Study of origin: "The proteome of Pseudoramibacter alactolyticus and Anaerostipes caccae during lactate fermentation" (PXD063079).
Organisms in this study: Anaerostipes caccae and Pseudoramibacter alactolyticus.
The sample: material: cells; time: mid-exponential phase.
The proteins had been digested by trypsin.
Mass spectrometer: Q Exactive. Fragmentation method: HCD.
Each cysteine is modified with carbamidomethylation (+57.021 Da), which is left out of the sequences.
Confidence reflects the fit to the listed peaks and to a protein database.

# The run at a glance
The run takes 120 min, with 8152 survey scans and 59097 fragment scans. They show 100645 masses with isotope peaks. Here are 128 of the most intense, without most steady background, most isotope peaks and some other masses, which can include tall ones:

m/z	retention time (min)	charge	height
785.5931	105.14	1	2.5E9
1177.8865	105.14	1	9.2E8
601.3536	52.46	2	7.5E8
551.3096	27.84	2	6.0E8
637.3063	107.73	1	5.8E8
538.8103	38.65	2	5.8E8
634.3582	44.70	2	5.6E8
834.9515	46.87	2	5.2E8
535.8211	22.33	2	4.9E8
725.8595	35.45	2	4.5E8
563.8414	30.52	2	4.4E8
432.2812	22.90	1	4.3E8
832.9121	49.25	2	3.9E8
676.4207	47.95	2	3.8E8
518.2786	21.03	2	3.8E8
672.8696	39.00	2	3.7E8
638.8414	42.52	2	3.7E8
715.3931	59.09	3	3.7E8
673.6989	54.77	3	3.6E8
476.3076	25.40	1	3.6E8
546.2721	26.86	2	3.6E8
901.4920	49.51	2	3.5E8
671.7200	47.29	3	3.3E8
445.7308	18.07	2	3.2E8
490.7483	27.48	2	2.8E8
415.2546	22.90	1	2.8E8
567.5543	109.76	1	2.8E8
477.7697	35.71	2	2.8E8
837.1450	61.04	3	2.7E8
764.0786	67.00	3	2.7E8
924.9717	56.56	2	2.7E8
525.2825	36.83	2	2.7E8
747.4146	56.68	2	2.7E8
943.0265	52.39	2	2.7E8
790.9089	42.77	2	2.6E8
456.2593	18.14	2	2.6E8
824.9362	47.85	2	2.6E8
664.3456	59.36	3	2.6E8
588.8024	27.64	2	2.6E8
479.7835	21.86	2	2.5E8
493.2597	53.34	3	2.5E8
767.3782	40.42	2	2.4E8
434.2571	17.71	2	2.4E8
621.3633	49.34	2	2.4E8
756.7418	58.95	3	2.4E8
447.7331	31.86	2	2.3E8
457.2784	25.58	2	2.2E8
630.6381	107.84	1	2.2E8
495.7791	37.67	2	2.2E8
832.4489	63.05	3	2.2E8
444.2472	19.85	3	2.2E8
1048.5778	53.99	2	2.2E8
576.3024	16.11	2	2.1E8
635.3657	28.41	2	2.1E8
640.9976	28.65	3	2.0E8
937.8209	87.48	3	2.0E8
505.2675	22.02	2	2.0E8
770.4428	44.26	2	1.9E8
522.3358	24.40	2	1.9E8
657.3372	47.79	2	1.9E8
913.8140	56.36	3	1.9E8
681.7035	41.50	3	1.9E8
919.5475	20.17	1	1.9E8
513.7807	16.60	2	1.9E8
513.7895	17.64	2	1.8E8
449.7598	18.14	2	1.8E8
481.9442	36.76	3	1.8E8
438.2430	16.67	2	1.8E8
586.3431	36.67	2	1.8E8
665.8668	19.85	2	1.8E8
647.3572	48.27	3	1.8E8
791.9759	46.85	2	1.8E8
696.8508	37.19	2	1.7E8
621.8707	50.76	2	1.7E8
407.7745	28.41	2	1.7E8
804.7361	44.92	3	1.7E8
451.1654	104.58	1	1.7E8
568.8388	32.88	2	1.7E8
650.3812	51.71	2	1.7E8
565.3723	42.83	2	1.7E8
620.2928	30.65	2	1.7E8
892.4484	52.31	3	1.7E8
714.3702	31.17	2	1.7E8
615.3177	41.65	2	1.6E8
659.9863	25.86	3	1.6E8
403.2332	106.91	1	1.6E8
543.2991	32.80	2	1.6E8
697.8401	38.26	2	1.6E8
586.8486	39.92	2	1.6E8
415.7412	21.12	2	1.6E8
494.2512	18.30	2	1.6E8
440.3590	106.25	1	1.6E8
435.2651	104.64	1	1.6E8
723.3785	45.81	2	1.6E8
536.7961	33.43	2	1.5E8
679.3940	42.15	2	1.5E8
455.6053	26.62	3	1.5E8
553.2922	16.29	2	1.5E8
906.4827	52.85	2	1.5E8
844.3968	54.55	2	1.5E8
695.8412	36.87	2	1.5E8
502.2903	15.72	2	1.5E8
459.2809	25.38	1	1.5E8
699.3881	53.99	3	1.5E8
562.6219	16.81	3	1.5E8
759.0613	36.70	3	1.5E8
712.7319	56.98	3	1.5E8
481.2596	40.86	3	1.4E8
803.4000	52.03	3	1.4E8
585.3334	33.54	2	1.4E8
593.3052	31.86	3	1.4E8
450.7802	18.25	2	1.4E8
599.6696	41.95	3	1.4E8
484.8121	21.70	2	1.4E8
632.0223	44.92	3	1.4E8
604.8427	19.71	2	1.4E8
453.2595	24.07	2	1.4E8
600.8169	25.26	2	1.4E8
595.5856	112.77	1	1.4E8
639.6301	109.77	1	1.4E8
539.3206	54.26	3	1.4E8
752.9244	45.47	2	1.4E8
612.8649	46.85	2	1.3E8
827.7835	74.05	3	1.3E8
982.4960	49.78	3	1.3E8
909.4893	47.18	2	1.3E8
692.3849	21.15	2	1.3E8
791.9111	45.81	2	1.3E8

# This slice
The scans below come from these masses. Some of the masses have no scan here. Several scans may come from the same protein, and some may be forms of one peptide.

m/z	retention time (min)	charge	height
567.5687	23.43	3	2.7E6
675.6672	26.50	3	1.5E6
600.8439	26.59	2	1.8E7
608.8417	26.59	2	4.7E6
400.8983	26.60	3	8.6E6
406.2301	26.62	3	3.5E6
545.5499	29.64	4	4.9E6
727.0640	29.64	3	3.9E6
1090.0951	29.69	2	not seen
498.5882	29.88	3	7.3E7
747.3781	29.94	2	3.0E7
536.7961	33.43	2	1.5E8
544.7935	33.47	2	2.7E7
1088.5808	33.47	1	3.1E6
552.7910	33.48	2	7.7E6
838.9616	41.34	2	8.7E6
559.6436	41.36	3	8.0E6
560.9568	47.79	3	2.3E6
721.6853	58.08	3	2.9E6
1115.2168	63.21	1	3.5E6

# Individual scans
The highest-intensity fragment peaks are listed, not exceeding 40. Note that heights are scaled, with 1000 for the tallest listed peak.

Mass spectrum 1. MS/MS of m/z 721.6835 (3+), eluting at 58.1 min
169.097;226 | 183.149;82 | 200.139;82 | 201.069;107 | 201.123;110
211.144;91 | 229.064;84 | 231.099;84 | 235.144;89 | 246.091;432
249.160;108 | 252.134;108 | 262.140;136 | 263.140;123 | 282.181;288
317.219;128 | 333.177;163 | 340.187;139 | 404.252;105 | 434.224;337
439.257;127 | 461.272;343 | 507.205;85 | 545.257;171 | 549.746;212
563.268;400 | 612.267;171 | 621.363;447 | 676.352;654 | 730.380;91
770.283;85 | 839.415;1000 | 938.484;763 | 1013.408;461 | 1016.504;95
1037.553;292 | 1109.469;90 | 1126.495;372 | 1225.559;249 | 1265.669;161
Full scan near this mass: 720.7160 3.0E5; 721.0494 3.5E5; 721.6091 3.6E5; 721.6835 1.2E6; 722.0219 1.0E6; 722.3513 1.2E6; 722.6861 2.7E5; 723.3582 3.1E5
Potential peptides:
1) MNMTEYKDIVVYIETADK (confident)
Protein: Electron transfer flavoprotein FAD-binding domain protein (etfA, B0MCQ6, Anaerostipes caccae)
Interpreted peaks:
mz,ion
229.064,b2-NH3
231.099,TE internal
235.144,VY-CO internal
246.091,b2
262.140,y2
263.140,VY internal
333.177,y3
434.224,y4
507.205,b8 2+
545.257,y5-H2O
563.268,y5
676.352,y6
770.283,b6
839.415,y7
938.484,y8
1013.408,b8
1016.504,y17 2+
1037.553,y9
1109.469,b9-NH3
1126.495,b9
1225.559,b10
1265.669,y11

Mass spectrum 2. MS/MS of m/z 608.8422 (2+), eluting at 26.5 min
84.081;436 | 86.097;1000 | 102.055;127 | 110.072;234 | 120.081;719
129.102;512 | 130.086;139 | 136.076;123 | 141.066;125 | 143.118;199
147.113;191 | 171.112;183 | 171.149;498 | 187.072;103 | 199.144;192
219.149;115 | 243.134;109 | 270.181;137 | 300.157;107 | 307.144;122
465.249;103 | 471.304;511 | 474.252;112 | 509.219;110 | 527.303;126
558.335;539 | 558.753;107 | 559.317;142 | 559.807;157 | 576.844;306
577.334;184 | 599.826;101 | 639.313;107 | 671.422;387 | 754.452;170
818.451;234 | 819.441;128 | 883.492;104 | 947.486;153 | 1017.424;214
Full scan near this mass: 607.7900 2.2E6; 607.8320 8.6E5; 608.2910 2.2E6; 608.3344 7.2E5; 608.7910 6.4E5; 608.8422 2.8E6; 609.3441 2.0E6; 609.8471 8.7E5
Potential peptides:
1) VGLEM[Oxidation]LSPARK (confident)
Protein: Electron transfer flavoprotein FAD-binding domain protein (etfA, B0MCQ6, Anaerostipes caccae)
Interpreted peaks:
mz,ion
84.081,imm. K-NH3
86.097,imm. L/I
102.055,imm. E
129.102,a2
130.086,y1-NH3
143.118,GL-CO internal
147.113,y1
171.112,GL internal
243.134,LE internal
270.181,b3
300.157,GLE internal
465.249,y8-H2O 2+
471.304,y4
474.252,y8 2+
558.335,y5
576.844,p-CH4SO 2+
671.422,y6
754.452,y7-CH4SO
818.451,y7
883.492,y8-CH4SO

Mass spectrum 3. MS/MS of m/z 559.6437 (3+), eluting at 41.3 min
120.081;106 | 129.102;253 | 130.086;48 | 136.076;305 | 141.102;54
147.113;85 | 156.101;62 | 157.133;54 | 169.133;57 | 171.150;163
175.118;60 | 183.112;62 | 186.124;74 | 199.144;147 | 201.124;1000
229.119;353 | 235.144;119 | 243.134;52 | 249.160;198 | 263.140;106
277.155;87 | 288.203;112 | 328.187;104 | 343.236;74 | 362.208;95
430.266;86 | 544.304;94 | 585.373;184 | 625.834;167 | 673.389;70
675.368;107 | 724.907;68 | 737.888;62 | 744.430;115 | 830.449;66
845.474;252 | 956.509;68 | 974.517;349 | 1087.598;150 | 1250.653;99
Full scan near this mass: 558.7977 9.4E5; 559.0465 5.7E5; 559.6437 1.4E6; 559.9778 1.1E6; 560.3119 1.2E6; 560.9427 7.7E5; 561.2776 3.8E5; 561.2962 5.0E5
Potential peptides:
1) DIVVYIETADKSPVK (confident)
Protein: Electron transfer flavoprotein FAD-binding domain protein (etfA, B0MCQ6, Anaerostipes caccae)
Interpreted peaks:
mz,ion
129.102,y1-H2O
130.086,y1-NH3
136.076,imm. Y
147.113,y1
171.150,VV-CO internal
199.144,VV internal
201.124,a2
229.119,b2
235.144,VY-CO internal
243.134,IE internal
249.160,YI-CO internal
263.140,VY internal
277.155,YI internal
328.187,b3
343.236,y3
362.208,VVY internal
430.266,y4
544.304,y10 2+
625.834,y11 2+
673.389,y6
675.368,y12 2+
724.907,y13 2+
744.430,y7
845.474,y8
956.509,y9-H2O
974.517,y9
1087.598,y10
1250.653,y11

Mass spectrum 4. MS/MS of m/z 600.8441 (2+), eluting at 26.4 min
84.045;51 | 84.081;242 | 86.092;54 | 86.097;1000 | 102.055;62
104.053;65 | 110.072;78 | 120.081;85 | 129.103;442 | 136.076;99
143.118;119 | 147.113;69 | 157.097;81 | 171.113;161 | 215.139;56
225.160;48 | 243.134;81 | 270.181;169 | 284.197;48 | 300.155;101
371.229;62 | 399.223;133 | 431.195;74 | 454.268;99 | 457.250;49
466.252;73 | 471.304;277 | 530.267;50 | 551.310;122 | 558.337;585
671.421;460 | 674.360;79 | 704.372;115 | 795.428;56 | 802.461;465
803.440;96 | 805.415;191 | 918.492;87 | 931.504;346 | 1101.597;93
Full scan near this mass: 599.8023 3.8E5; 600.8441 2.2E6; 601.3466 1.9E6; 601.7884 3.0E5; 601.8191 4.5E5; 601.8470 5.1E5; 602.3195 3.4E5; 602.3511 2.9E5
Relative to scan 2, the neutral mass is about 16.00 Da lighter. Recurring here: scan 2's b3, y1, y4, y5 and y6. Moved by the same mass, divided by the ion's charge: scan 2's y7 to 802.461, y8 2+ to 466.252.
Potential peptides:
1) VGLEMLSPARK (confident)
Protein: Electron transfer flavoprotein FAD-binding domain protein (etfA, B0MCQ6, Anaerostipes caccae)
Interpreted peaks:
mz,ion
84.045,imm. E-H2O
84.081,imm. K-NH3
86.097,imm. L/I
102.055,imm. E
104.053,imm. M
129.103,a2
143.118,GL-CO internal
147.113,y1
157.097,b2
171.113,GL internal
215.139,LE-CO internal
243.134,LE internal
270.181,b3
300.155,GLE internal
371.229,a4
399.223,b4
431.195,GLEM internal
457.250,y8-H2O 2+
466.252,y8 2+
471.304,y4
530.267,b5
551.310,y10 2+
558.337,y5
671.421,y6
802.461,y7
931.504,y8

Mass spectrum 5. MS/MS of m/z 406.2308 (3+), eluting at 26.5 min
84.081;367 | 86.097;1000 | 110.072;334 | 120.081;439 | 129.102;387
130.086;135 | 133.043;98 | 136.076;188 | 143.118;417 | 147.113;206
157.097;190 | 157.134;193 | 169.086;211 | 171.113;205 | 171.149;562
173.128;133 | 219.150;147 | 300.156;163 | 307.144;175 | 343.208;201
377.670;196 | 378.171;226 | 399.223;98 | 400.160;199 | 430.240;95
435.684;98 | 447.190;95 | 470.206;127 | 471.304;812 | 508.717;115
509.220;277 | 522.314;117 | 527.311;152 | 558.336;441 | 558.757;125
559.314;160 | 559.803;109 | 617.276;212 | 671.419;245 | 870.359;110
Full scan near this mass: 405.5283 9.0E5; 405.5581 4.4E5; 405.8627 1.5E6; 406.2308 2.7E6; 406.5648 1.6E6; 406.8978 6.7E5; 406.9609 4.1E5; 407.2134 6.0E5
The same neutral mass as scan 2, in a different charge state and at about the same time. Recurring here: scan 2's y1, y4, y5 and y6.
Potential peptides:
1) VGLEM[Oxidation]LSPARK (confident)
Protein: Electron transfer flavoprotein FAD-binding domain protein (etfA, B0MCQ6, Anaerostipes caccae)
Interpreted peaks:
mz,ion
84.081,imm. K-NH3
86.097,imm. L/I
129.102,a2
130.086,y1-NH3
147.113,y1
157.097,b2
300.156,GLE internal
399.223,b4
447.190,GLEM[Oxidation] internal
471.304,y4
558.336,y5
671.419,y6

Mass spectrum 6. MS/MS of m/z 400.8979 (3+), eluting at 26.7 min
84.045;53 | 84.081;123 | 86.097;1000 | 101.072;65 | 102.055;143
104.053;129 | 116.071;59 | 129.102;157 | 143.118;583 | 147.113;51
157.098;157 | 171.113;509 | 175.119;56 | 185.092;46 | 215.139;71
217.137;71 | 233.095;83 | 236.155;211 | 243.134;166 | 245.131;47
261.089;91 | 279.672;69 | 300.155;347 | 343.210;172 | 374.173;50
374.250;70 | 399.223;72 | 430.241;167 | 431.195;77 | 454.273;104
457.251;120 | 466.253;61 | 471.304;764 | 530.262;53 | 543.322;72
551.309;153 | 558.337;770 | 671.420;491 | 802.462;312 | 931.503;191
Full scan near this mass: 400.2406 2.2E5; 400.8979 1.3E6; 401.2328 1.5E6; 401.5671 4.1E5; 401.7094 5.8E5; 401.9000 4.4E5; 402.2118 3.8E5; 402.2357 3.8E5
Same neutral mass as scan 4, in a different charge state and at about the same time. Recurring here: scan 4's y1, y4, y5, y6, y7, y8, y8 2+ and y10 2+.
Potential peptides:
1) VGLEMLSPARK (confident)
Protein: Electron transfer flavoprotein FAD-binding domain protein (etfA, B0MCQ6, Anaerostipes caccae)
Interpreted peaks:
mz,ion
84.045,imm. E-H2O
84.081,imm. K-NH3
86.097,imm. L/I
102.055,imm. E
104.053,imm. M
129.102,a2
143.118,GL-CO internal
147.113,y1
157.098,b2
171.113,GL internal
185.092,SP internal
215.139,LE-CO internal
217.137,ML-CO internal
233.095,EM-CO internal
236.155,y4 2+
243.134,LE internal
245.131,ML internal
261.089,EM internal
279.672,y5 2+
300.155,GLE internal
374.173,LEM internal
374.250,y3
399.223,b4
431.195,GLEM internal
454.273,y4-NH3
457.251,y8-H2O 2+
466.253,y8 2+
471.304,y4
530.262,b5
551.309,y10 2+
558.337,y5
671.420,y6
802.462,y7
931.503,y8

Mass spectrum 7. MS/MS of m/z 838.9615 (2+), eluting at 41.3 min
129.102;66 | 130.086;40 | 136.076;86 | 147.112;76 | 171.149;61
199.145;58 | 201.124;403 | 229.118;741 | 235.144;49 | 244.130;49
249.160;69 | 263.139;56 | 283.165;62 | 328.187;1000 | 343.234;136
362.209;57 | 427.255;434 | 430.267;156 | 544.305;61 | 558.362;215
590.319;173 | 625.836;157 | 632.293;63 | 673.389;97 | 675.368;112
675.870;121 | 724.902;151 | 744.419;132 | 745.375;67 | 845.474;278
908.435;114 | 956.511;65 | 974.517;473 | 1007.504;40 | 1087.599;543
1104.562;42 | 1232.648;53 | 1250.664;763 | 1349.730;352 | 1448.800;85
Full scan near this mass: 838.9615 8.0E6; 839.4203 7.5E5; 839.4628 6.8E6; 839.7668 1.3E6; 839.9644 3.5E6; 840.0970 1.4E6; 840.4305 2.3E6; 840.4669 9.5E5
Same neutral mass as scan 3, at another charge and at about the same time. Shared peaks include that scan's y8, y9, y10, y10 2+, y11, y11 2+, y12 2+ and y13 2+.
Potential peptides:
1) DIVVYIETADKSPVK (confident)
Protein: Electron transfer flavoprotein FAD-binding domain protein (etfA, B0MCQ6, Anaerostipes caccae)
Interpreted peaks:
mz,ion
129.102,y1-H2O
130.086,y1-NH3
136.076,imm. Y
147.112,y1
171.149,VV-CO internal
199.145,VV internal
201.124,a2
229.118,b2
235.144,VY-CO internal
244.130,DK internal
263.139,VY internal
328.187,b3
343.234,y3
362.209,VVY internal
427.255,b4
430.267,y4
544.305,y10 2+
558.362,y5
590.319,b5
625.836,y11 2+
673.389,y6
675.368,y12 2+
675.870,y12 2+ isotope
724.902,y13 2+
744.419,y7
845.474,y8
956.511,y9-H2O
974.517,y9
1087.599,y10
1232.648,y11-H2O
1250.664,y11
1349.730,y12
1448.800,y13

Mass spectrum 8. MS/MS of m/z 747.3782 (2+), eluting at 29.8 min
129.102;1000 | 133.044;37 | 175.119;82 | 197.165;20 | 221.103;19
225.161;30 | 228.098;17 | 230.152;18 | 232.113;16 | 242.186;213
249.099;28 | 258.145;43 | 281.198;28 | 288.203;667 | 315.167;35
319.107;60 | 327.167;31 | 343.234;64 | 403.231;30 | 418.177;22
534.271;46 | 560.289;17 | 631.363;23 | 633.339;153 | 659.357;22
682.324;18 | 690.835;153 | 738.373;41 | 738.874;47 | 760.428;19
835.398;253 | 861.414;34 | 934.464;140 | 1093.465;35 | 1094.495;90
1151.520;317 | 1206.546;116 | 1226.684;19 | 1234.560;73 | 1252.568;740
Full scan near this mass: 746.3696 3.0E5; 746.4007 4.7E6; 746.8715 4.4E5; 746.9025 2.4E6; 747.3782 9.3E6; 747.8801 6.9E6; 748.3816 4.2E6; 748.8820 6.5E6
Potential peptides:
1) LKTGCVSDVMDLR (confident)
Protein: Electron transfer flavoprotein FAD-binding domain protein (etfA, B0MCQ6, Anaerostipes caccae)
Interpreted peaks:
mz,ion
133.044,imm. C(cam)
175.119,y1
225.161,b2-NH3
230.152,KT internal
242.186,b2
288.203,y2
319.107,TGC internal
343.234,b3
403.231,y3
418.177,TGCV internal
534.271,y4
560.289,b5
631.363,a6
633.339,y5
659.357,b6
682.324,y12-NH3 2+
690.835,y12 2+
738.373,p-H2O 2+
738.874,p-H2O 2+ isotope
835.398,y7
861.414,b8
934.464,y8
1094.495,y9
1151.520,y10
1206.546,b11
1234.560,y11-H2O
1252.568,y11

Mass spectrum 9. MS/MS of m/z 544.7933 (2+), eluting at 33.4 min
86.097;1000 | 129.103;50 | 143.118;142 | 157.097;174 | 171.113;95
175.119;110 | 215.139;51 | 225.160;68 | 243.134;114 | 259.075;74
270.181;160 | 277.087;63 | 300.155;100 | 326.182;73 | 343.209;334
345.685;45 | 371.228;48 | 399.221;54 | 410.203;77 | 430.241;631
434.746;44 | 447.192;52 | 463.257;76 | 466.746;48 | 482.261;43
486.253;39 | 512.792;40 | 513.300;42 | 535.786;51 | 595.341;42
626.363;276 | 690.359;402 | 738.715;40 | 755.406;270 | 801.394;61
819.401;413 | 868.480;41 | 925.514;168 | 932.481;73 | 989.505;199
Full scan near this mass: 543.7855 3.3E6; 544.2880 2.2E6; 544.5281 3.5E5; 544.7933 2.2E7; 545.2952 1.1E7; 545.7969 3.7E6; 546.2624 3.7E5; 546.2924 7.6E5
Relative to scan 2, this peptide measures about 128.10 Da lighter. The peaks in common include scan 2's b3. Moved by the same mass, divided by the ion's charge: that scan's y4 to 343.209 (y3 here), y5 to 430.241 (y4 here), y7 to 690.359 (y6 here), y8 2+ to 410.203 (y7 2+ here).
Potential peptides:
1) VGLEM[Oxidation]LSPAR (confident)
Protein: Electron transfer flavoprotein FAD-binding domain protein (etfA, B0MCQ6, Anaerostipes caccae)
Interpreted peaks:
mz,ion
86.097,imm. L/I
129.103,a2
143.118,GL-CO internal
157.097,b2
171.113,GL internal
175.119,y1
215.139,LE-CO internal
243.134,LE internal
259.075,EM[Oxidation]-H2O internal
270.181,b3
277.087,EM[Oxidation] internal
300.155,GLE internal
326.182,y3-NH3
343.209,y3
345.685,y6 2+
371.228,a4
399.221,b4
410.203,y7 2+
430.241,y4
434.746,y8-CH4SO 2+
447.192,GLEM[Oxidation] internal
466.746,y8 2+
482.261,b5-CH4SO
486.253,y9-H2O 2+
512.792,p-CH4SO 2+
535.786,p-H2O 2+
595.341,b6-CH4SO
626.363,y6-CH4SO
690.359,y6
755.406,y7-CH4SO
801.394,y7-H2O
819.401,y7
925.514,y9-CH4SO
932.481,y8
989.505,y9

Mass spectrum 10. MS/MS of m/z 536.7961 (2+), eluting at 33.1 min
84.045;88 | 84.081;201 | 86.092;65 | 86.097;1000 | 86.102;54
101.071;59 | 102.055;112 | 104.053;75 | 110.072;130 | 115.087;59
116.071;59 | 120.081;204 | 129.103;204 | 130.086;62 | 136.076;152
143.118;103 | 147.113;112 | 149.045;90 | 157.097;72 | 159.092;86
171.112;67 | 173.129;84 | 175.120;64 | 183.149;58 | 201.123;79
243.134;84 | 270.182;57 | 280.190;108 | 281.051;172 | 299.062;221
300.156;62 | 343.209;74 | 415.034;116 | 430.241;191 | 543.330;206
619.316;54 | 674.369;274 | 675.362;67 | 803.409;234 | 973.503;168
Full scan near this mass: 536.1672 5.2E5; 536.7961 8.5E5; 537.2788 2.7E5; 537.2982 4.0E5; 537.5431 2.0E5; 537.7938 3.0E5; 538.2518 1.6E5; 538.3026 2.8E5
Against scan 9, the neutral mass is about 15.99 Da lighter. Recurring here: that scan's b2, b3, y1, y3 and y4. Shifted by that mass: that scan's y6 to 674.369, y7 to 803.409, y9 to 973.503.
Potential peptides:
1) VGLEMLSPAR (confident)
Protein: Electron transfer flavoprotein FAD-binding domain protein (etfA, B0MCQ6, Anaerostipes caccae)
Interpreted peaks:
mz,ion
84.045,imm. E-H2O
86.097,imm. L/I
102.055,imm. E
104.053,imm. M
129.103,a2
143.118,GL-CO internal
157.097,b2
171.112,GL internal
173.129,LS-CO internal
175.120,y1
201.123,LS internal
243.134,LE internal
270.182,b3
300.156,GLE internal
343.209,y3
430.241,y4
543.330,y5
674.369,y6
803.409,y7
973.503,y9

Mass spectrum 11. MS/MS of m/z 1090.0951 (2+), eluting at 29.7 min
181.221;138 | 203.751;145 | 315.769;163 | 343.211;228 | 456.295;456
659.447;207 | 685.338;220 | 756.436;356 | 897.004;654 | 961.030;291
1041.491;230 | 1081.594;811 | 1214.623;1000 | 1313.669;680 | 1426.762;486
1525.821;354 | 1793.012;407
Potential peptides:
1) EEKPVAVLVGGTQDGKDLAPR (fairly confident)
Protein: Electron transfer flavoprotein FAD-binding domain protein (etfA, B0MCQ6, Anaerostipes caccae)
Interpreted peaks:
mz,ion
343.211,y3
456.295,y4
756.436,y7
897.004,y18 2+
961.030,y19 2+
1081.594,p-NH3 2+
1214.623,y12
1313.669,y13
1426.762,y14
1525.821,y15
1793.012,y18

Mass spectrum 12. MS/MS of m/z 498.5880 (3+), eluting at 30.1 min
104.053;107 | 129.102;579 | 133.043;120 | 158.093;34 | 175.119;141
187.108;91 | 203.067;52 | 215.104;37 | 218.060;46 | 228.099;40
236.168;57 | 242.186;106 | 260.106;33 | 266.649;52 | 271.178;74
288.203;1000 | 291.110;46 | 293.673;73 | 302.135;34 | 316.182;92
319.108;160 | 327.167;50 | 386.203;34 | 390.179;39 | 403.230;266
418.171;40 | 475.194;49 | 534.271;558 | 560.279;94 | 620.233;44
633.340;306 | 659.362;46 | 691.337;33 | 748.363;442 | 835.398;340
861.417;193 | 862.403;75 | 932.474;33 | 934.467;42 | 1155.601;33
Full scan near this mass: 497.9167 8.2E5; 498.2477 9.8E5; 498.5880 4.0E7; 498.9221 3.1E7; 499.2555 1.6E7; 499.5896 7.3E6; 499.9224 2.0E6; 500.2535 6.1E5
The same neutral mass as scan 8, in a different charge state and at about the same time. Shared peaks include that scan's b8, y1, y2, y3, y4, y5, y7 and y8.
Potential peptides:
1) LKTGCVSDVMDLR (confident)
Protein: Electron transfer flavoprotein FAD-binding domain protein (etfA, B0MCQ6, Anaerostipes caccae)
Interpreted peaks:
mz,ion
104.053,imm. M
133.043,imm. C(cam)
158.093,y1-NH3
175.119,y1
187.108,VS internal
203.067,SD internal
215.104,DV internal
218.060,GC internal
242.186,b2
260.106,CV internal
271.178,y2-NH3
288.203,y2
302.135,VSD internal
319.108,TGC internal
386.203,y3-NH3
403.230,y3
534.271,y4
633.340,y5
659.362,b6
748.363,y6
835.398,y7
861.417,b8
934.467,y8

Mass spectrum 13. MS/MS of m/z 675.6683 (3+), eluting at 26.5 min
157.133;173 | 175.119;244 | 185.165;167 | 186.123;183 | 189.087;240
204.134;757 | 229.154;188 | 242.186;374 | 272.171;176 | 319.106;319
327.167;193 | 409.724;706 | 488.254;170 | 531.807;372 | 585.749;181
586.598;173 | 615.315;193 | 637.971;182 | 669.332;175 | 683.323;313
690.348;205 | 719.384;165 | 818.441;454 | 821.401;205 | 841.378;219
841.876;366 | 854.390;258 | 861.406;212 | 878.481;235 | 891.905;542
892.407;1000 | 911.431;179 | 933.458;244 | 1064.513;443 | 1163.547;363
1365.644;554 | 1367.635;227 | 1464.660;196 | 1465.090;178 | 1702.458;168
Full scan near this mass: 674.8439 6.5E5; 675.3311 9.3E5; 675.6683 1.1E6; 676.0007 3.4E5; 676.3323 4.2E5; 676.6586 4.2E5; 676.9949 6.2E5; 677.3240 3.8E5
Potential peptides:
1) LKTGCVSDVMDLRTEDGK selected as M+1 (fairly confident)
Protein: Electron transfer flavoprotein FAD-binding domain protein (etfA, B0MCQ6, Anaerostipes caccae)
Interpreted peaks:
mz,ion
186.123,y2-H2O
204.134,y2
242.186,b2
319.106,TGC internal
409.724,y7 2+
669.332,p-H2O 3+
683.323,y12 2+
818.441,y7
841.378,y15 2+
841.876,y15 2+ isotope
861.406,b8
891.905,y16 2+
892.407,y16 2+ isotope
933.458,y8
1064.513,y9
1365.644,y12

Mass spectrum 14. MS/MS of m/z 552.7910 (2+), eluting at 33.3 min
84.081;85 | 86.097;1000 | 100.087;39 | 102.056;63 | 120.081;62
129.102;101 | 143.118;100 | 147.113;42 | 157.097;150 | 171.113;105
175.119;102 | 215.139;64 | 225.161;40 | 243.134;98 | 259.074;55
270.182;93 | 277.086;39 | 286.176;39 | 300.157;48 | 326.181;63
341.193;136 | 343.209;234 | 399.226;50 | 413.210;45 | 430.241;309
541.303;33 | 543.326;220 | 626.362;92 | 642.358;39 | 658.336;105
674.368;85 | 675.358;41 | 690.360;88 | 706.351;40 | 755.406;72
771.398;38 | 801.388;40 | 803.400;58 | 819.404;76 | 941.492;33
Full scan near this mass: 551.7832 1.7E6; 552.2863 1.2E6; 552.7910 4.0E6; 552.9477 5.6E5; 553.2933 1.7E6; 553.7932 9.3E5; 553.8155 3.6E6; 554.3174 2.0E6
Against scan 10, the neutral mass is about 31.99 Da heavier. Recurring here: scan 10's b2, b3, y1, y3, y4 and y5. Shifted by that mass: that scan's y6 to 706.351.
Potential peptides:
1) VGLEM[Dioxidation]LSPAR (fairly confident)
Protein: Electron transfer flavoprotein FAD-binding domain protein (etfA, B0MCQ6, Anaerostipes caccae)
Interpreted peaks:
mz,ion
86.097,imm. L/I
102.056,imm. E
129.102,a2
143.118,GL-CO internal
157.097,b2
171.113,GL internal
175.119,y1
215.139,LE-CO internal
243.134,LE internal
270.182,b3
300.157,GLE internal
326.181,y3-NH3
343.209,y3
399.226,b4
413.210,y4-NH3
430.241,y4
543.326,y5
706.351,y6

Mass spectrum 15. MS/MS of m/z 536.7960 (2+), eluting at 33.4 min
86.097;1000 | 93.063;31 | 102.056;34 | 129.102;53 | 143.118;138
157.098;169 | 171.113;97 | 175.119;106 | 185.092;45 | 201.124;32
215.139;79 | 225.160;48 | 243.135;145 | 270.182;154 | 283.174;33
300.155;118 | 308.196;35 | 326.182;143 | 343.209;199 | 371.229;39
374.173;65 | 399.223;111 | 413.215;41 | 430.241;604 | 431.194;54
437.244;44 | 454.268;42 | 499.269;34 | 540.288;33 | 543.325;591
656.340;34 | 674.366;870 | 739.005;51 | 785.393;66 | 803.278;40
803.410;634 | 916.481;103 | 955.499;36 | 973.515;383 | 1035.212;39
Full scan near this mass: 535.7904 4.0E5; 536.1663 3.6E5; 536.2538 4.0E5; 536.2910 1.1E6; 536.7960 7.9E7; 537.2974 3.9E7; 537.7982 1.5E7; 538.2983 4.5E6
The same precursor as scan 10 and at about the same time. The peaks in common include scan 10's b3, y1, y3, y4, y5, y6, y7 and y9.
Potential peptides:
1) VGLEMLSPAR (confident)
Protein: Electron transfer flavoprotein FAD-binding domain protein (etfA, B0MCQ6, Anaerostipes caccae)
Interpreted peaks:
mz,ion
86.097,imm. L/I
102.056,imm. E
129.102,a2
143.118,GL-CO internal
157.098,b2
171.113,GL internal
175.119,y1
185.092,SP internal
201.124,LS internal
215.139,LE-CO internal
243.135,LE internal
270.182,b3
300.155,GLE internal
326.182,y3-NH3
343.209,y3
371.229,a4
374.173,LEM internal
399.223,b4
413.215,y4-NH3
430.241,y4
431.194,GLEM internal
543.325,y5
674.366,y6
785.393,y7-H2O
803.410,y7
955.499,y9-H2O
973.515,y9

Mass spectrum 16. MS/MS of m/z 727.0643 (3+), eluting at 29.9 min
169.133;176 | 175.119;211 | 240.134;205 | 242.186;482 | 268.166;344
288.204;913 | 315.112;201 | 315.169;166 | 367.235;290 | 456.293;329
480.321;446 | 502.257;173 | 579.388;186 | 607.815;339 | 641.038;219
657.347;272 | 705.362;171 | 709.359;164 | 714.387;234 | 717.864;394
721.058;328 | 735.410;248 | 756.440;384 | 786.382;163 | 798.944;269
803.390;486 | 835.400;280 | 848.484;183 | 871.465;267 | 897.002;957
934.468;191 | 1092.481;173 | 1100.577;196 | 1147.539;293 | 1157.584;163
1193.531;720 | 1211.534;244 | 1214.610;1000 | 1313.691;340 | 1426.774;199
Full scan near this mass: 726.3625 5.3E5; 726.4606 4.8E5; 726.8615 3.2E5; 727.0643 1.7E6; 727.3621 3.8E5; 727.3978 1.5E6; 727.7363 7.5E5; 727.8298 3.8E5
Same neutral mass as scan 11, at another charge and at about the same time. Shared peaks include scan 11's y4, y7, y12, y13, y14 and y18 2+.
Potential peptides:
1) EEKPVAVLVGGTQDGKDLAPR (confident)
Protein: Electron transfer flavoprotein FAD-binding domain protein (etfA, B0MCQ6, Anaerostipes caccae)
Interpreted peaks:
mz,ion
175.119,y1
268.166,PVA internal
315.169,VGGT internal
367.235,PVAV internal
456.293,y4
480.321,PVAVL internal
579.388,PVAVLV internal
607.815,y12 2+
641.038,y19 3+
657.347,y13 2+
721.058,p-H2O 3+
735.410,b7-H2O
756.440,y7
798.944,y16 2+
848.484,y17 2+
871.465,y8
897.002,y18 2+
1100.577,y10
1157.584,y11
1214.610,y12
1313.691,y13
1426.774,y14

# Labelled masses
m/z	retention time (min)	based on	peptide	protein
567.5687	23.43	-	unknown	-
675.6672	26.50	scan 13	LKTGCVSDVMDLRTEDGK selected as M+1	etfA
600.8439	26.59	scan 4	VGLEMLSPARK	etfA
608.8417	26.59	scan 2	VGLEM[Oxidation]LSPARK	etfA
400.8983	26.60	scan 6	VGLEMLSPARK	etfA
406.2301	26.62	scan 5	VGLEM[Oxidation]LSPARK	etfA
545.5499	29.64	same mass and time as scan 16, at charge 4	EEKPVAVLVGGTQDGKDLAPR	etfA
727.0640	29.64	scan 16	EEKPVAVLVGGTQDGKDLAPR	etfA
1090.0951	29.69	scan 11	EEKPVAVLVGGTQDGKDLAPR	etfA
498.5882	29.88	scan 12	LKTGCVSDVMDLR	etfA
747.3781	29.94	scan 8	LKTGCVSDVMDLR	etfA
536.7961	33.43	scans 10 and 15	VGLEMLSPAR	etfA
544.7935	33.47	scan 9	VGLEM[Oxidation]LSPAR	etfA
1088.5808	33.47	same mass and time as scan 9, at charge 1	VGLEM[Oxidation]LSPAR	etfA
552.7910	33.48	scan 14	VGLEM[Dioxidation]LSPAR	etfA
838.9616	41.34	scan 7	DIVVYIETADKSPVK	etfA
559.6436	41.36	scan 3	DIVVYIETADKSPVK	etfA
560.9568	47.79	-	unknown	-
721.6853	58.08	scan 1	MNMTEYKDIVVYIETADK	etfA
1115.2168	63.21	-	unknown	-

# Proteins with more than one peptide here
- Scans 1, 2, 3, 4, 5, 6, 7, 8, 9, 10, 11, 12, 13, 14, 15 and 16: 7 peptides of Electron transfer flavoprotein FAD-binding domain protein (etfA, B0MCQ6, Anaerostipes caccae). These scans cover residues 11-43, 102-122 and 127-144 of its 342 residues.